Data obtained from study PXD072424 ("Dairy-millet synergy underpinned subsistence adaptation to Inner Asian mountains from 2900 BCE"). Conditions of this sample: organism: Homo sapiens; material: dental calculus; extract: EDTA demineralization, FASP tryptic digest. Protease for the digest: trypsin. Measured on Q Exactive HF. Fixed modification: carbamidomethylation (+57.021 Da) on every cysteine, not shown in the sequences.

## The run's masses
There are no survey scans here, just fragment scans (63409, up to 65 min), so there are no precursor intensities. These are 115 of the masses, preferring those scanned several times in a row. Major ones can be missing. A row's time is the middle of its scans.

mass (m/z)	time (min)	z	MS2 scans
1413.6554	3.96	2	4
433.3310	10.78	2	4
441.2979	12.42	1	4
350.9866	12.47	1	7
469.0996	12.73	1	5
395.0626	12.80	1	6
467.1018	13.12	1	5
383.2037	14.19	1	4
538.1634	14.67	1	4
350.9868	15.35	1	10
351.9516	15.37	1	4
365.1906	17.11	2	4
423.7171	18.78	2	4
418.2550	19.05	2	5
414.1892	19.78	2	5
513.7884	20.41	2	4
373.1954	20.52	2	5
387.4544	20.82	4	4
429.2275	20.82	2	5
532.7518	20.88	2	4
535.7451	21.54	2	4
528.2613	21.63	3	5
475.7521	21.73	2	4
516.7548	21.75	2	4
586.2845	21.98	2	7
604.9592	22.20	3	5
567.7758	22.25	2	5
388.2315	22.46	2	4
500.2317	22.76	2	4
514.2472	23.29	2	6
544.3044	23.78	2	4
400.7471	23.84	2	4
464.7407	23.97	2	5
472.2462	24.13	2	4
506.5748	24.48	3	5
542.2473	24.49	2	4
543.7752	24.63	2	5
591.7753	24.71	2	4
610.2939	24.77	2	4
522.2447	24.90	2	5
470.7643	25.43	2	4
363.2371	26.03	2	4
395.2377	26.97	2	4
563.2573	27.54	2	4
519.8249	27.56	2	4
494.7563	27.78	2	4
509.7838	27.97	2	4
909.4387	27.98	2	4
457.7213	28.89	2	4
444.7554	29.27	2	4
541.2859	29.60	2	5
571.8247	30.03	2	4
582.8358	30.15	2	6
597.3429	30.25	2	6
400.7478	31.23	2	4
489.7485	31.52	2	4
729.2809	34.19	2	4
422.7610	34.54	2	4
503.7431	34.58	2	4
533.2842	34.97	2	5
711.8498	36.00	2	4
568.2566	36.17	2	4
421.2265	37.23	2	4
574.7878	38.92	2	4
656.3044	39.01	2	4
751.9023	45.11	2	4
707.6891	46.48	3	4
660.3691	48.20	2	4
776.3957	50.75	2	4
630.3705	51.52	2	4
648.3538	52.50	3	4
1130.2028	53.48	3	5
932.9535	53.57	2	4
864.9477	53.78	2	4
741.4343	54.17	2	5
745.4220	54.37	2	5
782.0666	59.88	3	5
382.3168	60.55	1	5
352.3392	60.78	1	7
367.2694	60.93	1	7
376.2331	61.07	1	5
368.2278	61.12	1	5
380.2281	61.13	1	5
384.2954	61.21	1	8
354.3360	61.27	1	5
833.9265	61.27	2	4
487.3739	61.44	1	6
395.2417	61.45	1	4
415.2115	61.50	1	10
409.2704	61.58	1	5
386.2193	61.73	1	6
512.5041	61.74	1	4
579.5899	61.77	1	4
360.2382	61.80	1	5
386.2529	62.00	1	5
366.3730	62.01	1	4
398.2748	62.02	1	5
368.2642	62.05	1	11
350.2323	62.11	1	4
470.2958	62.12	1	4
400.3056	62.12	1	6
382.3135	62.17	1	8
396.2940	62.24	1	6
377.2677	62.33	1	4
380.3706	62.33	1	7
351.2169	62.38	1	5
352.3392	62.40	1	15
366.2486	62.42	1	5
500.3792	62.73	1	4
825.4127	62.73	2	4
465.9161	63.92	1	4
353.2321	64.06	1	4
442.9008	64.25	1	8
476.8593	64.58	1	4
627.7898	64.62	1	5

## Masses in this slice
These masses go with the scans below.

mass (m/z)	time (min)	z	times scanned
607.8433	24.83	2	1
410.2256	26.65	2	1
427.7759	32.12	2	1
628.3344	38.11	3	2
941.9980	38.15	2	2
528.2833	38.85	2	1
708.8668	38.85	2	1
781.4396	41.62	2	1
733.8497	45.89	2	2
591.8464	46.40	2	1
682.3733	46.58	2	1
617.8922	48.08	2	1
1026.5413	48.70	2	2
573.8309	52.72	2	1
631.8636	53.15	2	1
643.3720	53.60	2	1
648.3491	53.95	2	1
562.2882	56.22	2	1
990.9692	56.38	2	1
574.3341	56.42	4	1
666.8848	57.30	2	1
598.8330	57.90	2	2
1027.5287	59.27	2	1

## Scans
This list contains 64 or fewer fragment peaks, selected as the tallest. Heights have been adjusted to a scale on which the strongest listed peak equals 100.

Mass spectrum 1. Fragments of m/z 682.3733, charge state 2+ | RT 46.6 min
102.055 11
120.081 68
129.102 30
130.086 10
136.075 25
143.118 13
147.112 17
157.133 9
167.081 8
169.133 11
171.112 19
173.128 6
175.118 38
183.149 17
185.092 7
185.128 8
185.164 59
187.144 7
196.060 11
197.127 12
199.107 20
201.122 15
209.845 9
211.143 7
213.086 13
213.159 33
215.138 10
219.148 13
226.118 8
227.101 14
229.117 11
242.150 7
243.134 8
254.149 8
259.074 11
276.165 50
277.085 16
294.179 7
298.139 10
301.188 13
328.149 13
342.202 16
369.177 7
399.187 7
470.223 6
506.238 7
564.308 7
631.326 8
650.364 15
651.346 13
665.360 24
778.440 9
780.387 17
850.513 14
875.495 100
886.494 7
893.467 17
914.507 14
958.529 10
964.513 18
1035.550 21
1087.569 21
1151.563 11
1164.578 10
Peptide call: IVEM(+15.99)PITFLER
Posterior probability: 99%
Next best: none
Assigned peaks:
| m/z | ion |
|---|---|
| 175.118 | y1 |
| 564.308 | y4 |
| 665.360 | y5 |
| 778.440 | y6 |
| 875.495 | y7 |
| 1151.563 | y9 |
| 213.159 | b2 |
| 342.202 | b3 |
| 958.529 | y8-64 |
| 1087.569 | y9-64 |
| 185.164 | a2 |
| 650.364 | precursor-64(2+) |
| 102.055 | immonium E |
| 120.081 | immonium F |

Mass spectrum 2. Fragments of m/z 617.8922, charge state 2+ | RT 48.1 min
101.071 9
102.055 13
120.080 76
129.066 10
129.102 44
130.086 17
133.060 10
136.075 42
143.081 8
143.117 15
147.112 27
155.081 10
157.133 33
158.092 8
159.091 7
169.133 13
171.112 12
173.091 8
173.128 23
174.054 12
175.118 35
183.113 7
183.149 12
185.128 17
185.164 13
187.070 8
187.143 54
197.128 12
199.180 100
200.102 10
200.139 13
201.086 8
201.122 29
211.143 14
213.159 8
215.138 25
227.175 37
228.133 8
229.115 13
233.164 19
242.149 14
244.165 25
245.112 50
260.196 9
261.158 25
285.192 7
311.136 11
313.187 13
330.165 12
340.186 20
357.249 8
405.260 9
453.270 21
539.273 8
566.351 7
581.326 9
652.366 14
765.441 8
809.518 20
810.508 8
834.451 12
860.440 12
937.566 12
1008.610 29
Peptide call: LIAGAPLEILPK
Posterior probability: 90%
Next best: none
Assigned peaks:
| m/z | ion |
|---|---|
| 147.112 | y1 |
| 244.165 | y2 |
| 357.249 | y3 |
| 809.518 | y7 |
| 405.260 | y7(2+) |
| 937.566 | y9 |
| 1008.610 | y10 |
| 227.175 | b2 |
| 765.441 | b8 |
| 129.102 | y1-18 |
| 130.086 | y1-17 |
| 199.180 | a2 |
| 200.102 | internal-AGA |
| 242.149 | internal-IAG |
| 313.187 | internal-IAGA |
| 340.186 | internal-PLE |
| 453.270 | internal-PLEI |
| 566.351 | internal-PLEIL |
| 102.055 | immonium E |

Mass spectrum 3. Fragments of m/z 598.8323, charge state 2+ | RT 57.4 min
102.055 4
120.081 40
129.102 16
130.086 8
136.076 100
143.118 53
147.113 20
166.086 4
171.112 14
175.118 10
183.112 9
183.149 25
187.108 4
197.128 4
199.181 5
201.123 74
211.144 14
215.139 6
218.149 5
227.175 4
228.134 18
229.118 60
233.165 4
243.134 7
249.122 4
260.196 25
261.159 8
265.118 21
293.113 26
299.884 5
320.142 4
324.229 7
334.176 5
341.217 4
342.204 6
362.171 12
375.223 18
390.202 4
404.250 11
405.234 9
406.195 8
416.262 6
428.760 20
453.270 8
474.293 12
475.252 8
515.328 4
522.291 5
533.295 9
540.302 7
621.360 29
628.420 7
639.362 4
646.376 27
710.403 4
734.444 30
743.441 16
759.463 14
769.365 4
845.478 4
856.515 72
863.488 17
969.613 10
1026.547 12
Peptide call: GLYELFVDLK
Posterior probability: 99%
Next best: none
Assigned peaks:
| m/z | ion |
|---|---|
| 147.113 | y1 |
| 260.196 | y2 |
| 375.223 | y3 |
| 474.293 | y4 |
| 621.360 | y5 |
| 734.444 | y6 |
| 863.488 | y7 |
| 1026.547 | y8 |
| 171.112 | b2 |
| 334.176 | b3 |
| 129.102 | y1-18 |
| 130.086 | y1-17 |
| 845.478 | y7-18 |
| 143.118 | a2 |
| 362.171 | internal-FVD |
| 390.202 | internal-ELF |
| 406.195 | internal-LYE |
| 475.252 | internal-LFVD |
| 102.055 | immonium E |
| 120.081 | immonium F |
| 136.076 | immonium Y |

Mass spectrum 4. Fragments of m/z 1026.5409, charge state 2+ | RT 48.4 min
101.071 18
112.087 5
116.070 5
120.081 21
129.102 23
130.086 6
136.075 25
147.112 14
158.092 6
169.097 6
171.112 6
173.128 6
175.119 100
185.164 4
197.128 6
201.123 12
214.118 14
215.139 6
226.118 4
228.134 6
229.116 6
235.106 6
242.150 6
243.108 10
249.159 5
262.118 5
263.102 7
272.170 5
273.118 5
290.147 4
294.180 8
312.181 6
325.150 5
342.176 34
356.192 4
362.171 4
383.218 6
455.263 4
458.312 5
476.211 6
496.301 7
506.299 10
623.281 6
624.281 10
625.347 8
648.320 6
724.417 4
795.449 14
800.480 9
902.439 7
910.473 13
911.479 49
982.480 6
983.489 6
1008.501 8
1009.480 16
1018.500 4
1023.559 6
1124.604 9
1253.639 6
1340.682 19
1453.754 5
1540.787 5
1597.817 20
Peptide call: VNQIGSLSETIDAVELAHR
Posterior probability: 99%
Next best: none
Assigned peaks:
| m/z | ion |
|---|---|
| 175.119 | y1 |
| 312.181 | y2 |
| 383.218 | y3 |
| 496.301 | y4 |
| 625.347 | y5 |
| 724.417 | y6 |
| 795.449 | y7 |
| 910.473 | y8 |
| 1023.559 | y9 |
| 1124.604 | y10 |
| 1253.639 | y11 |
| 1340.682 | y12 |
| 1453.754 | y13 |
| 1540.787 | y14 |
| 1597.817 | y15 |
| 214.118 | b2 |
| 342.176 | b3 |
| 455.263 | b4 |
| 158.092 | y1-17 |
| 911.479 | y17-17(2+) |
| 325.150 | b3-17 |
| 171.112 | internal-IG |
| 173.128 | internal-SL-28 |
| 197.128 | internal-TI-18 |
| 201.123 | internal-SL |
| 215.139 | internal-TI |
| 229.116 | internal-ID |
| 242.150 | internal-QI |
| 243.108 | internal-NQ |
| 356.192 | internal-NQI |
| 101.071 | immonium Q |
| 112.087 | immonium R-17 |

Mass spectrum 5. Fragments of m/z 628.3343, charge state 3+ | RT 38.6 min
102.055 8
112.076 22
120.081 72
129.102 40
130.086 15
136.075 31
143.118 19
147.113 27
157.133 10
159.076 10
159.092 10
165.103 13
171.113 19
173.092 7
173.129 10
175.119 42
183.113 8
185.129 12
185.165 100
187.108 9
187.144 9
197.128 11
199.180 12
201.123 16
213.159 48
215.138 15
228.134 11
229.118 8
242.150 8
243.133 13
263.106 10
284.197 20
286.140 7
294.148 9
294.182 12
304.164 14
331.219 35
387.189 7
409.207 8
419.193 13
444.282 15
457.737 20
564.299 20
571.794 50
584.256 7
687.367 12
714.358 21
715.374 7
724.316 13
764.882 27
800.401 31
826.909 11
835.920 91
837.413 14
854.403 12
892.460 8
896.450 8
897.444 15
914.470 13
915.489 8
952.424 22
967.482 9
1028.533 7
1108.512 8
Peptide call: VIAATGLDVEPEELDRR
Posterior probability: 99%
Next best: none
Assigned peaks:
| m/z | ion |
|---|---|
| 175.119 | y1 |
| 331.219 | y2 |
| 409.207 | y6(2+) |
| 914.470 | y7 |
| 457.737 | y7(2+) |
| 571.794 | y9(2+) |
| 714.358 | y12(2+) |
| 764.882 | y13(2+) |
| 800.401 | y14(2+) |
| 835.920 | y15(2+) |
| 892.460 | y16(2+) |
| 213.159 | b2 |
| 284.197 | b3 |
| 896.450 | y7-18 |
| 897.444 | y7-17 |
| 826.909 | y15-18(2+) |
| 185.165 | a2 |
| 143.118 | internal-GL-28 |
| 157.133 | internal-IA-28 |
| 159.076 | internal-TG |
| 171.113 | internal-GL |
| 173.092 | internal-AT |
| 185.129 | internal-IA |
| 201.123 | internal-LD-28 |
| 215.138 | internal-EL-28 |
| 229.118 | internal-LD |
| 243.133 | internal-EL |
| 286.140 | internal-GLD |
| 387.189 | internal-TGLD |
| 584.256 | internal-PEELD |
| 102.055 | immonium E |

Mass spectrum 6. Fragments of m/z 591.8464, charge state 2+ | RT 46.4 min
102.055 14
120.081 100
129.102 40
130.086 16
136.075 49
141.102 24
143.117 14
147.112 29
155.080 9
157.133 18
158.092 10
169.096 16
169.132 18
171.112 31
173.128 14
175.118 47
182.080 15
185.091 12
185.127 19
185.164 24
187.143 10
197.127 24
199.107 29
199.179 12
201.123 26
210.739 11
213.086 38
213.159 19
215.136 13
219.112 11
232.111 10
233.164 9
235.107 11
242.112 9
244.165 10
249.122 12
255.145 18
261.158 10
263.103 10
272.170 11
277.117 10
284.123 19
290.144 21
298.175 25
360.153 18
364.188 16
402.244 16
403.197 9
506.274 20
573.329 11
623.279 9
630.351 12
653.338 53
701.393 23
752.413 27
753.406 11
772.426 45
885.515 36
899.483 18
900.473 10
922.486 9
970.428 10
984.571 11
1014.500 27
Peptide call: TPVLAALDGLGR
Posterior probability: 99%
Next best: none
Assigned peaks:
| m/z | ion |
|---|---|
| 175.118 | y1 |
| 402.244 | y4 |
| 630.351 | y6 |
| 701.393 | y7 |
| 772.426 | y8 |
| 885.515 | y9 |
| 984.571 | y10 |
| 199.107 | b2 |
| 298.175 | b3 |
| 158.092 | y1-17 |
| 171.112 | a2 |
Likely also present: APDFVFYAPR (2+), giving b2 169.096, y2 272.170, b3 284.123, y4 506.274, y5 653.338, y8 1014.500

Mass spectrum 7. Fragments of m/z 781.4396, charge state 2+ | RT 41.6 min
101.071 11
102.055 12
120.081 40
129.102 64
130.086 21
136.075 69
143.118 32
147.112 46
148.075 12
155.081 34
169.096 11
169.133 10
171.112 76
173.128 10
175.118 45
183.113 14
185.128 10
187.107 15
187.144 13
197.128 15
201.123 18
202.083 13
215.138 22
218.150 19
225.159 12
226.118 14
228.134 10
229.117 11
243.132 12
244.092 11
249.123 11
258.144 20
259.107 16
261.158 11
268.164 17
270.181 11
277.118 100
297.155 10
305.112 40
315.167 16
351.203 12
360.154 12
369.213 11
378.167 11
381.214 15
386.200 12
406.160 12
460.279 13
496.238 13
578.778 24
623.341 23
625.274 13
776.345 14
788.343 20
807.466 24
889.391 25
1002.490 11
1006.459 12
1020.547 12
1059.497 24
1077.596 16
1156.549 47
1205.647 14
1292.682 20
Peptide call: VAVSGAGNVAIYAIEK
Posterior probability: 90%
Next best: none
Assigned peaks:
| m/z | ion |
|---|---|
| 147.112 | y1 |
| 460.279 | y4 |
| 623.341 | y5 |
| 807.466 | y7 |
| 1077.596 | y10 |
| 1205.647 | y12 |
| 1292.682 | y13 |
| 171.112 | b2 |
| 270.181 | b3 |
| 129.102 | y1-18 |
| 130.086 | y1-17 |
| 258.144 | y2-18 |
| 143.118 | a2 |
| 315.167 | internal-AVSG |
| 102.055 | immonium E |
| 136.075 | immonium Y |

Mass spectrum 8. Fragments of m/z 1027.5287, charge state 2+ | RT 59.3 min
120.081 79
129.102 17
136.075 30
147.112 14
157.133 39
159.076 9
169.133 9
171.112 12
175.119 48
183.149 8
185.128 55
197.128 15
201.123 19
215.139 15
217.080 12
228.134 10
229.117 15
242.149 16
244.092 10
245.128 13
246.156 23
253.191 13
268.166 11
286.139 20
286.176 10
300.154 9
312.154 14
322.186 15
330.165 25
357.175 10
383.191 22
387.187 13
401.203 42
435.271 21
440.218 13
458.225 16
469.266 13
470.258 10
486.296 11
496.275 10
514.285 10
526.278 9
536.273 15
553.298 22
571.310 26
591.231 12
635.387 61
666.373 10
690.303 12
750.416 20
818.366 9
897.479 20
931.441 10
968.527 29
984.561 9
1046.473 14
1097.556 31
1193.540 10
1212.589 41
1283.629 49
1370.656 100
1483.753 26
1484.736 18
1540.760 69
Peptide call: ALTDLGLSADEAFDSILFR
Posterior probability: 99%
Next best: none
Assigned peaks:
| m/z | ion |
|---|---|
| 175.119 | y1 |
| 322.186 | y2 |
| 435.271 | y3 |
| 635.387 | y5 |
| 750.416 | y6 |
| 897.479 | y7 |
| 968.527 | y8 |
| 1097.556 | y9 |
| 1212.589 | y10 |
| 1283.629 | y11 |
| 1370.656 | y12 |
| 1483.753 | y13 |
| 1540.760 | y14 |
| 185.128 | b2 |
| 286.176 | b3 |
| 401.203 | b4 |
| 514.285 | b5 |
| 571.310 | b6 |
| 268.166 | b3-18 |
| 383.191 | b4-18 |
| 496.275 | b5-18 |
| 553.298 | b6-18 |
| 666.373 | b7-18 |
| 157.133 | a2 |
| 486.296 | a5 |
| 159.076 | internal-SA |
| 171.112 | internal-LG |
| 197.128 | internal-LT-18 |
| 201.123 | internal-LS |
| 215.139 | internal-LT |
| 217.080 | internal-TD |
| 229.117 | internal-DL |
| 286.139 | internal-DLG |
| 312.154 | internal-LTD-18 |
| 330.165 | internal-LTD |
| 387.187 | internal-TDLG |
| 120.081 | immonium F |

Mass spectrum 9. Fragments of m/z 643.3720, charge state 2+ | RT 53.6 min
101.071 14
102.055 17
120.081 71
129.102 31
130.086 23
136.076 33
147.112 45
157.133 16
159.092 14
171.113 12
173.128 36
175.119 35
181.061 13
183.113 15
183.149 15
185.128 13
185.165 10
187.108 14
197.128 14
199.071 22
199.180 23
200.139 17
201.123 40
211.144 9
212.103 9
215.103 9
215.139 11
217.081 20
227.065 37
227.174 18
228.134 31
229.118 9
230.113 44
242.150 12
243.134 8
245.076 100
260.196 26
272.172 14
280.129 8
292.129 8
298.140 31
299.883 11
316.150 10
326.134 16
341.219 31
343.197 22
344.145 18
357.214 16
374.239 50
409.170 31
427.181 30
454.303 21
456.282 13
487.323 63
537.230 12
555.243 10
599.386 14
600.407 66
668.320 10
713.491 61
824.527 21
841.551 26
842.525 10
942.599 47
Peptide call: EDVTQIILNIK
Posterior probability: 99%
Next best: none
Assigned peaks:
| m/z | ion |
|---|---|
| 147.112 | y1 |
| 260.196 | y2 |
| 374.239 | y3 |
| 487.323 | y4 |
| 600.407 | y5 |
| 713.491 | y6 |
| 841.551 | y7 |
| 942.599 | y8 |
| 245.076 | b2 |
| 344.145 | b3 |
| 129.102 | y1-18 |
| 130.086 | y1-17 |
| 357.214 | y3-17 |
| 824.527 | y7-17 |
| 227.065 | b2-18 |
| 326.134 | b3-18 |
| 427.181 | b4-18 |
| 555.243 | b5-18 |
| 668.320 | b6-18 |
| 102.055 | a1 |
| 217.081 | a2 |
| 316.150 | a3 |
| 173.128 | internal-VT-28 |
| 183.113 | internal-VT-18 |
| 187.108 | internal-DV-28 |
| 199.180 | internal-II-28 |
| 200.139 | internal-LN-28 |
| 201.123 | internal-VT |
| 212.103 | internal-TQ-18 |
| 215.103 | internal-DV |
| 227.174 | internal-II |
| 228.134 | internal-LN |
| 230.113 | internal-TQ |
| 242.150 | internal-QI |
| 341.219 | internal-ILN |
| 343.197 | internal-TQI |
| 454.303 | internal-IILN |
| 456.282 | internal-TQII |
| 101.071 | immonium Q |

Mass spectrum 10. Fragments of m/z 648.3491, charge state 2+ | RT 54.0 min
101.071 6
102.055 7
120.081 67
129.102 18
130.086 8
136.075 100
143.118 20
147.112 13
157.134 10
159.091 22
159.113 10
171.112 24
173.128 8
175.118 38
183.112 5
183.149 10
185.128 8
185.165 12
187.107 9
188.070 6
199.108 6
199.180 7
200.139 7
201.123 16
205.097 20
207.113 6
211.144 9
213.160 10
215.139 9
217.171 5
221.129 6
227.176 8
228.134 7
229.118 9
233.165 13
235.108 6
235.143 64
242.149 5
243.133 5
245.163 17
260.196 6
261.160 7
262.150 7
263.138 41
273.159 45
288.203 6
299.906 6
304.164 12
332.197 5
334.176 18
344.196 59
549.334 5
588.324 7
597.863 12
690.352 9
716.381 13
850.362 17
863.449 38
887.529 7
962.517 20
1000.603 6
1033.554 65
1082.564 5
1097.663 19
Peptide call: YVAVFQNWLR
Posterior probability: 99%
Next best: none
Assigned peaks:
| m/z | ion |
|---|---|
| 175.118 | y1 |
| 288.203 | y2 |
| 588.324 | y4 |
| 716.381 | y5 |
| 863.449 | y6 |
| 962.517 | y7 |
| 1033.554 | y8 |
| 263.138 | b2 |
| 334.176 | b3 |
| 690.352 | b6-18 |
| 235.143 | a2 |
| 143.118 | internal-VA-28 |
| 171.112 | internal-VA |
| 101.071 | immonium Q |
| 120.081 | immonium F |
| 136.075 | immonium Y |
| 159.091 | immonium W |

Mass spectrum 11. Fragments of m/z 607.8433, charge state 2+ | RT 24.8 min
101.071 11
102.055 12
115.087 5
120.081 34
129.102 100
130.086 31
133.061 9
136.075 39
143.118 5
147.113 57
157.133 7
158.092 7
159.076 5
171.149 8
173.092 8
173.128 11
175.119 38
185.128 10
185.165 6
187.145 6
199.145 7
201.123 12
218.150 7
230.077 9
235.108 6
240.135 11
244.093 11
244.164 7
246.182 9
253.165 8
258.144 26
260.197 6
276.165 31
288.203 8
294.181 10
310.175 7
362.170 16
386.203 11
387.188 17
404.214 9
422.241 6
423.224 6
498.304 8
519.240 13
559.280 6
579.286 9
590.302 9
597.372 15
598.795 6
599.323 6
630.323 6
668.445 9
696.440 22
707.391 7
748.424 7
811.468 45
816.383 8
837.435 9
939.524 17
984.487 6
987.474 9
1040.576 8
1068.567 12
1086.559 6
Peptide call: LRVEVVDQEK
Posterior probability: 99%
Next best: none
Assigned peaks:
| m/z | ion |
|---|---|
| 147.113 | y1 |
| 404.214 | y3 |
| 519.240 | y4 |
| 498.304 | b4 |
| 597.372 | b5 |
| 696.440 | b6 |
| 811.468 | b7 |
| 939.524 | b8 |
| 1068.567 | b9 |
| 129.102 | y1-18 |
| 130.086 | y1-17 |
| 258.144 | y2-18 |
| 386.203 | y3-18 |
| 387.188 | y3-17 |
| 253.165 | b2-17 |
| 668.445 | a6 |
| 1040.576 | a9 |
| 599.323 | precursor-17(2+) |
| 101.071 | immonium Q |
| 102.055 | immonium E |

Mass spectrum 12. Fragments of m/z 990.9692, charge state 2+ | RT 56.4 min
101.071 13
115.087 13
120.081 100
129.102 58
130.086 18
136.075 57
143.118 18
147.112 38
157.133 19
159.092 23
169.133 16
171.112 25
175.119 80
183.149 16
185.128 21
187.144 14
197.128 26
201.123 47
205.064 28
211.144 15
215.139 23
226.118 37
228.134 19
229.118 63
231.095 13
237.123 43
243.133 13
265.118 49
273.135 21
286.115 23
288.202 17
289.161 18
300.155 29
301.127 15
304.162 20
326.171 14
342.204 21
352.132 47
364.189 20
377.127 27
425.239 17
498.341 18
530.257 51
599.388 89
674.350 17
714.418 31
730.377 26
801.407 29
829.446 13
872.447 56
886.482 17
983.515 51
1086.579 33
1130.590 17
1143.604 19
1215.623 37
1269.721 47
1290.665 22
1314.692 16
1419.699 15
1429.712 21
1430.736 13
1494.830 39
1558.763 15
Peptide call: M(+15.99)GFAEDVETIAASLPEQ(+0.98)R
Posterior probability: 99%
Next best: none
Assigned peaks:
| m/z | ion |
|---|---|
| 175.119 | y1 |
| 304.162 | y2 |
| 530.257 | y4 |
| 730.377 | y6 |
| 801.407 | y7 |
| 872.447 | y8 |
| 1086.579 | y10 |
| 1215.623 | y11 |
| 1314.692 | y12 |
| 1429.712 | y13 |
| 1558.763 | y14 |
| 205.064 | b2 |
| 352.132 | b3 |
| 120.081 | immonium F |

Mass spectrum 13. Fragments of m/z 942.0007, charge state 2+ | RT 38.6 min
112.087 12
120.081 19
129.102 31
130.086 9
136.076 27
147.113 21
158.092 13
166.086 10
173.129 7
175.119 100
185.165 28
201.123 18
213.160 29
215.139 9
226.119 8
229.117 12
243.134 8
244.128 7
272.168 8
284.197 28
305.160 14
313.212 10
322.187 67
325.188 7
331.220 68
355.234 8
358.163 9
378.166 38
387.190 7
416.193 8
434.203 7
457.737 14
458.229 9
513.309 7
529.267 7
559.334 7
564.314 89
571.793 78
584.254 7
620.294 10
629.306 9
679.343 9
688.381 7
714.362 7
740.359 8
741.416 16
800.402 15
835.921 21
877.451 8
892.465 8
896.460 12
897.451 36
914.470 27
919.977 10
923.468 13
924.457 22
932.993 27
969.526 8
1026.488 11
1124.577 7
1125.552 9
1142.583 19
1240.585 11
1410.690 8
Same neutral mass as scan 5, in a different charge state and at about the same time. Shared peaks include scan 5's y1, y2, y7, y9(2+), y12(2+), y14(2+), y15(2+) and y16(2+).
Peptide call: VIAATGLDVEPEELDRR
Posterior probability: 99%
Next best: none
Assigned peaks:
| m/z | ion |
|---|---|
| 175.119 | y1 |
| 331.220 | y2 |
| 559.334 | y4 |
| 688.381 | y5 |
| 914.470 | y7 |
| 1142.583 | y9 |
| 571.793 | y9(2+) |
| 629.306 | y10(2+) |
| 714.362 | y12(2+) |
| 800.402 | y14(2+) |
| 835.921 | y15(2+) |
| 892.465 | y16(2+) |
| 213.160 | b2 |
| 284.197 | b3 |
| 355.234 | b4 |
| 513.309 | b6 |
| 741.416 | b8 |
| 969.526 | b10 |
| 158.092 | y1-17 |
| 313.212 | y2-18 |
| 896.460 | y7-18 |
| 897.451 | y7-17 |
| 1026.488 | y8-17 |
| 1124.577 | y9-18 |
| 1125.552 | y9-17 |
| 1240.585 | y10-17 |
| 1410.690 | y12-17 |
| 185.165 | a2 |
| 932.993 | precursor-18(2+) |
| 201.123 | internal-LD-28 |
| 215.139 | internal-EL-28 |
| 226.119 | internal-AAT-18 |
| 229.117 | internal-LD |
| 243.134 | internal-EL |
| 244.128 | internal-AAT |
| 358.163 | internal-ELD |
| 387.190 | internal-TGLD |
| 584.254 | internal-PEELD |
| 740.359 | internal-PEELDR |
| 112.087 | immonium R-17 |

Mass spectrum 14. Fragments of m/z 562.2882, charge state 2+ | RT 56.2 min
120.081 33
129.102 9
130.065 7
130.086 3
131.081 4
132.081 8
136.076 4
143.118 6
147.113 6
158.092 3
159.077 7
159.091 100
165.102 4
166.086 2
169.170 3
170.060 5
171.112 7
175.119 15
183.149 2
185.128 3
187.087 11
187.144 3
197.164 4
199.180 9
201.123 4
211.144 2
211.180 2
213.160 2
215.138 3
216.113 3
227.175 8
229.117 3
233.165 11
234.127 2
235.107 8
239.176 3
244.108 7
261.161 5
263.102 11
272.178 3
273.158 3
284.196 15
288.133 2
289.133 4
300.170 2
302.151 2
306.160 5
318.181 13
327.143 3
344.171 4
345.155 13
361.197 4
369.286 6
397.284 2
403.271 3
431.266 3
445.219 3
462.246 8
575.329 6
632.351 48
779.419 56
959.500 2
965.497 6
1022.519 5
Peptide call: TGWFGLTWR
Posterior probability: 99%
Next best: none
Assigned peaks:
| m/z | ion |
|---|---|
| 175.119 | y1 |
| 361.197 | y2 |
| 462.246 | y3 |
| 575.329 | y4 |
| 632.351 | y5 |
| 779.419 | y6 |
| 965.497 | y7 |
| 1022.519 | y8 |
| 159.077 | b2 |
| 345.155 | b3 |
| 158.092 | y1-17 |
| 344.171 | y2-17 |
| 445.219 | y3-17 |
| 327.143 | b3-18 |
| 131.081 | a2 |
| 143.118 | internal-GL-28 |
| 171.112 | internal-GL |
| 187.144 | internal-LT-28 |
| 215.138 | internal-LT |
| 216.113 | internal-GW-28 |
| 244.108 | internal-GW |
| 288.133 | internal-TW |
| 318.181 | internal-FGL |
| 120.081 | immonium F |
| 159.091 | immonium W |

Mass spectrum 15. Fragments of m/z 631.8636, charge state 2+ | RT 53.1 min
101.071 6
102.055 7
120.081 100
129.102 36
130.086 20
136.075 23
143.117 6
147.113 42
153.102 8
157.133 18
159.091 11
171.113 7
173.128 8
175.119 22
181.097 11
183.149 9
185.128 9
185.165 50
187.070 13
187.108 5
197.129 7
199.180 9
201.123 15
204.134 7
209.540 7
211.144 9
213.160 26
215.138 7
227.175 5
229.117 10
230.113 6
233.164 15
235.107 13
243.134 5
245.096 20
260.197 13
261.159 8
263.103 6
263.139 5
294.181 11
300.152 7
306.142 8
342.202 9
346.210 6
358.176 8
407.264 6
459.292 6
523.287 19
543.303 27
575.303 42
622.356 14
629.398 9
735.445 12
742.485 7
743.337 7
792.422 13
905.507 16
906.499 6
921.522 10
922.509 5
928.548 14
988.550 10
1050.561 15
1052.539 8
Peptide call: IVEWLVTQFK
Posterior probability: 99%
Next best: none
Assigned peaks:
| m/z | ion |
|---|---|
| 147.113 | y1 |
| 294.181 | y2 |
| 523.287 | y4 |
| 622.356 | y5 |
| 735.445 | y6 |
| 921.522 | y7 |
| 1050.561 | y8 |
| 213.160 | b2 |
| 342.202 | b3 |
| 129.102 | y1-18 |
| 130.086 | y1-17 |
| 185.165 | a2 |
| 101.071 | immonium Q |
| 102.055 | immonium E |
| 120.081 | immonium F |
| 159.091 | immonium W |

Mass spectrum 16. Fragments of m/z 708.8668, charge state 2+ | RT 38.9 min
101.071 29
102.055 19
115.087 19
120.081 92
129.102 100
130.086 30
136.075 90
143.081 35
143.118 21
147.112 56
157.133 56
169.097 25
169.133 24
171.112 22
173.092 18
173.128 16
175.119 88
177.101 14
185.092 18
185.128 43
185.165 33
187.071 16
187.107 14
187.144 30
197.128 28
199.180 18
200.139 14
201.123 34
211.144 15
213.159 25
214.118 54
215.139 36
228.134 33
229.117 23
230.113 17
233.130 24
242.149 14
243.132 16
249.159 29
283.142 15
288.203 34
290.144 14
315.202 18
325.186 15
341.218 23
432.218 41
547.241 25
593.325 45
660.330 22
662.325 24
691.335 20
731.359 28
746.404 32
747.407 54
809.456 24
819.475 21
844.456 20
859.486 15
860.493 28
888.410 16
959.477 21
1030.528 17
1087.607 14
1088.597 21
Peptide call: AITTAN(+0.98)LALDAADR
Posterior probability: 99%
Next best: none
Assigned peaks:
| m/z | ion |
|---|---|
| 175.119 | y1 |
| 290.144 | y2 |
| 432.218 | y4 |
| 547.241 | y5 |
| 660.330 | y6 |
| 731.359 | y7 |
| 844.456 | y8 |
| 959.477 | y9 |
| 1030.528 | y10 |
| 185.128 | b2 |
| 157.133 | a2 |

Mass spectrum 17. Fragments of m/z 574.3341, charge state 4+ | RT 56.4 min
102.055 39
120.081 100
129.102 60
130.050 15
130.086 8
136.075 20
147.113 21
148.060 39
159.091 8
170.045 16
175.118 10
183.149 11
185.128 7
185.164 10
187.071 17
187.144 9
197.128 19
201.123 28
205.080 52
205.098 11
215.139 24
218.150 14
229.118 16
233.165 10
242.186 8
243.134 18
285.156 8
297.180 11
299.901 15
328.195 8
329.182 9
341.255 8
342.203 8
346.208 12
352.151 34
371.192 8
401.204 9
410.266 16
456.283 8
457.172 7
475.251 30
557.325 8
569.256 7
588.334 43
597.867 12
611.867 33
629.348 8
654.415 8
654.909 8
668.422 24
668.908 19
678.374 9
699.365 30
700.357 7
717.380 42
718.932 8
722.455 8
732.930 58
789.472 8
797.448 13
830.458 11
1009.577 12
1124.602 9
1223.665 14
Peptide call: KLVDVWLRPLLEIEIEQAK via the M+2 peak
Posterior probability: 90%
Next best: none
Assigned peaks:
| m/z | ion |
|---|---|
| 147.113 | y1 |
| 218.150 | y2 |
| 346.208 | y3 |
| 475.251 | y4 |
| 588.334 | y5 |
| 717.380 | y6 |
| 830.458 | y7 |
| 242.186 | b2 |
| 341.255 | b3 |
| 456.283 | b4 |
| 129.102 | y1-18 |
| 130.086 | y1-17 |
| 201.123 | y2-17 |
| 329.182 | y3-17 |
| 699.365 | y6-18 |
| 700.357 | y6-17 |
| 371.192 | internal-IEQ |
| 102.055 | immonium E |
| 159.091 | immonium W |

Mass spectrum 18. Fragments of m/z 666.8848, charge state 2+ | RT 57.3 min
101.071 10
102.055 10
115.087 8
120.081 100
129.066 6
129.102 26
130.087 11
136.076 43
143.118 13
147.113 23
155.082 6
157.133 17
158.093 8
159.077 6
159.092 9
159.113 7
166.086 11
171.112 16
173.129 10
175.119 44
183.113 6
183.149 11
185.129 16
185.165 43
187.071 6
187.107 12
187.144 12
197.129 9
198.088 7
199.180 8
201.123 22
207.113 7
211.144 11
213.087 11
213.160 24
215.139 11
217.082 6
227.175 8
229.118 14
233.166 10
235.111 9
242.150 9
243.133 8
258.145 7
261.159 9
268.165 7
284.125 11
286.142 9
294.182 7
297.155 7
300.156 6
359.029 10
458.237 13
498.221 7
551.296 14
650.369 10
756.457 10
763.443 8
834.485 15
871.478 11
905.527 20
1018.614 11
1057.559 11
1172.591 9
Peptide call: GASVLAALVGYVGR
Posterior probability: 99%
Next best: none
Assigned peaks:
| m/z | ion |
|---|---|
| 175.119 | y1 |
| 551.296 | y5 |
| 650.369 | y6 |
| 763.443 | y7 |
| 834.485 | y8 |
| 905.527 | y9 |
| 1018.614 | y10 |
| 129.066 | b2 |
| 158.093 | y1-17 |
| 198.088 | b3-18 |
| 297.155 | b4-18 |
| 101.071 | a2 |
| 258.145 | internal-ASV |
| 136.076 | immonium Y |

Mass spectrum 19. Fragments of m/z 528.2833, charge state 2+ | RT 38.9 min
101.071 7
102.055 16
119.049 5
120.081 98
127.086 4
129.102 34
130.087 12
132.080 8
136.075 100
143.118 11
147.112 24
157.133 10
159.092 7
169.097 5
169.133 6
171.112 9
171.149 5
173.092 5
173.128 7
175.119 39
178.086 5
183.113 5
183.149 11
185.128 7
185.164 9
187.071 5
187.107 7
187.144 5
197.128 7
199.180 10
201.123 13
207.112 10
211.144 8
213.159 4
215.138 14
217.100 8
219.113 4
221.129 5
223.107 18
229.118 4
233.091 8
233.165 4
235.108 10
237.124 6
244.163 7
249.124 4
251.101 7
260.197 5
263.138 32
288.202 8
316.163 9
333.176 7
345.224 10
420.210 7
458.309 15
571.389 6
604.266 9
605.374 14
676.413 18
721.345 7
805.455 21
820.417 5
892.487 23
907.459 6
Peptide call: YSEAFLAVR
Posterior probability: 98%
Next best: none
Assigned peaks:
| m/z | ion |
|---|---|
| 175.119 | y1 |
| 345.224 | y3 |
| 458.309 | y4 |
| 605.374 | y5 |
| 676.413 | y6 |
| 805.455 | y7 |
| 892.487 | y8 |
| 251.101 | b2 |
| 233.091 | b2-18 |
| 223.107 | a2 |
| 143.118 | internal-AV-28 |
| 157.133 | internal-LA-28 |
| 171.112 | internal-AV |
| 185.128 | internal-LA |
| 219.113 | internal-AF |
| 102.055 | immonium E |
| 120.081 | immonium F |
| 136.075 | immonium Y |

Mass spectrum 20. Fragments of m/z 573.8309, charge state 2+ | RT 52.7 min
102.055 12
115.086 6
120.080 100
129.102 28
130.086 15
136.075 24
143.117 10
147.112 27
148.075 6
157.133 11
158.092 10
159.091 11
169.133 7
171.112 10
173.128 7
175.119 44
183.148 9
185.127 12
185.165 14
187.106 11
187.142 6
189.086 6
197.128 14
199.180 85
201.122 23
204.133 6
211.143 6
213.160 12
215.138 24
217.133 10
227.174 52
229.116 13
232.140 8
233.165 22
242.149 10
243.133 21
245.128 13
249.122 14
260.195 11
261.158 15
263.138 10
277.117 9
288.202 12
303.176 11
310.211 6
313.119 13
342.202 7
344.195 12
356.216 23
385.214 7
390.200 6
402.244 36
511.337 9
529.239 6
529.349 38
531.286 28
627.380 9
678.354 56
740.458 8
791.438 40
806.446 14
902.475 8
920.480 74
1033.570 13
Peptide call: LLELFEVAGR
Posterior probability: 99%
Next best: none
Assigned peaks:
| m/z | ion |
|---|---|
| 175.119 | y1 |
| 232.140 | y2 |
| 303.176 | y3 |
| 402.244 | y4 |
| 531.286 | y5 |
| 678.354 | y6 |
| 791.438 | y7 |
| 920.480 | y8 |
| 1033.570 | y9 |
| 227.174 | b2 |
| 356.216 | b3 |
| 158.092 | y1-17 |
| 385.214 | y4-17 |
| 902.475 | y8-18 |
| 199.180 | a2 |
| 143.117 | internal-VA-28 |
| 171.112 | internal-VA |
| 201.122 | internal-EV-28 |
| 215.138 | internal-LE-28 |
| 229.116 | internal-EV |
| 233.165 | internal-LF-28 |
| 243.133 | internal-LE |
| 249.122 | internal-FE-28 |
| 261.158 | internal-LF |
| 277.117 | internal-FE |
| 390.200 | internal-ELF |
| 102.055 | immonium E |
| 120.080 | immonium F |

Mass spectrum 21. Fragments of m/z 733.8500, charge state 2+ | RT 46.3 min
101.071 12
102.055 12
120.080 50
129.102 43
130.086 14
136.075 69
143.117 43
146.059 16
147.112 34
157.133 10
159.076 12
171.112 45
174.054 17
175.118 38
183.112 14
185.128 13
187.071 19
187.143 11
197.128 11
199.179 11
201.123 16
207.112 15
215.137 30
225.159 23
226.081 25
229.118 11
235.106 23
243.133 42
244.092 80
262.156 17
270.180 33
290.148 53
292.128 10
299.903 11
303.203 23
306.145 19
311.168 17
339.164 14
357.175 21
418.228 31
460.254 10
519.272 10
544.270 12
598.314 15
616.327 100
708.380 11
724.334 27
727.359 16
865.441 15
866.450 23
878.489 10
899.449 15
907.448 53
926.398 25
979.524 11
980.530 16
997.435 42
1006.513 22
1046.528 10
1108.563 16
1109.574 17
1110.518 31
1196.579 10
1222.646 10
Peptide call: ENILASDWYAER
Posterior probability: 99%
Next best: none
Assigned peaks:
| m/z | ion |
|---|---|
| 175.118 | y1 |
| 724.334 | y5 |
| 926.398 | y7 |
| 997.435 | y8 |
| 1110.518 | y9 |
| 244.092 | b2 |
| 357.175 | b3 |
| 226.081 | b2-18 |
| 339.164 | b3-18 |
| 102.055 | a1 |
| 136.075 | immonium Y |

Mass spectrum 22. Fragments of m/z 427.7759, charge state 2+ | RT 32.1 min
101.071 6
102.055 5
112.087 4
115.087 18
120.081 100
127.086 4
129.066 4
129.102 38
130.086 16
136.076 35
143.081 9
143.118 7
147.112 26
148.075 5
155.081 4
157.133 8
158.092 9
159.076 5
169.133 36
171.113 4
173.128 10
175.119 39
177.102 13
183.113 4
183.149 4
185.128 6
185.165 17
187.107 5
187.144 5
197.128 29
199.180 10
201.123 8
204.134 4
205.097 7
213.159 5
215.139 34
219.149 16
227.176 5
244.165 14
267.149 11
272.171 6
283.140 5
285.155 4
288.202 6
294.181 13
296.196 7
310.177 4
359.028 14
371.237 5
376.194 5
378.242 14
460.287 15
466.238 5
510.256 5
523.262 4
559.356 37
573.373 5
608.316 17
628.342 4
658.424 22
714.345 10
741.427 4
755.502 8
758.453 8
Peptide call: VPVVTLAR
Posterior probability: 85%
Next best: none
Assigned peaks:
| m/z | ion |
|---|---|
| 175.119 | y1 |
| 460.287 | y4 |
| 559.356 | y5 |
| 658.424 | y6 |
| 378.242 | y7(2+) |
| 197.128 | b2 |
| 296.196 | b3 |
| 158.092 | y1-17 |
| 169.133 | a2 |
| 112.087 | immonium R-17 |

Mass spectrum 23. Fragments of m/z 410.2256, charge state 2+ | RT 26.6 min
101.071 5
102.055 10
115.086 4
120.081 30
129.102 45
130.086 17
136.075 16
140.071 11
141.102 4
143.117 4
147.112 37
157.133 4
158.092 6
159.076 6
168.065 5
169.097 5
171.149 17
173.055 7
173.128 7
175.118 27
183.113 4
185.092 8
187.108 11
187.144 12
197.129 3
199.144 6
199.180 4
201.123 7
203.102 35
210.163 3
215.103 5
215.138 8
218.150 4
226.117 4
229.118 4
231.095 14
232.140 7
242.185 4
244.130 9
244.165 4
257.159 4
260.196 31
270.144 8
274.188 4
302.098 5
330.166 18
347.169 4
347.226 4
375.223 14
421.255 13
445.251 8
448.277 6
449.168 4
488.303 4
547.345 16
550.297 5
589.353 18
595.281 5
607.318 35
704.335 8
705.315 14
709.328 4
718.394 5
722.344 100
Peptide call: TETIN(+0.98)LK
Posterior probability: 99%
Next best: none
Assigned peaks:
| m/z | ion |
|---|---|
| 147.112 | y1 |
| 260.196 | y2 |
| 375.223 | y3 |
| 488.303 | y4 |
| 589.353 | y5 |
| 718.394 | y6 |
| 231.095 | b2 |
| 129.102 | y1-18 |
| 130.086 | y1-17 |
| 242.185 | y2-18 |
| 203.102 | a2 |
| 330.166 | internal-TIN(+0.98) |
| 102.055 | immonium E |

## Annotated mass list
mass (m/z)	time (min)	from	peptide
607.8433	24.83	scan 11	LRVEVVDQEK
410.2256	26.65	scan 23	TETIN(+0.98)LK
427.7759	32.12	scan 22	VPVVTLAR
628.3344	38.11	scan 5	VIAATGLDVEPEELDRR
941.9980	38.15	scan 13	VIAATGLDVEPEELDRR
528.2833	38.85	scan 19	YSEAFLAVR
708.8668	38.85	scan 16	AITTAN(+0.98)LALDAADR
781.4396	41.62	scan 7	VAVSGAGNVAIYAIEK
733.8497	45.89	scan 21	ENILASDWYAER
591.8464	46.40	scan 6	TPVLAALDGLGR
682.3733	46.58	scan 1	IVEM(+15.99)PITFLER
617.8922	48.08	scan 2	LIAGAPLEILPK
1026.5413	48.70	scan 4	VNQIGSLSETIDAVELAHR
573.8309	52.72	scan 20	LLELFEVAGR
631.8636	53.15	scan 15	IVEWLVTQFK
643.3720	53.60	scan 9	EDVTQIILNIK
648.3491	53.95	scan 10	YVAVFQNWLR
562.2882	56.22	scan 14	TGWFGLTWR
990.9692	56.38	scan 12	M(+15.99)GFAEDVETIAASLPEQ(+0.98)R
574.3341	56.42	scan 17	KLVDVWLRPLLEIEIEQAK via the M+2 peak
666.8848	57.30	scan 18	GASVLAALVGYVGR
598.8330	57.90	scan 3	GLYELFVDLK
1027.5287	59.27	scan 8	ALTDLGLSADEAFDSILFR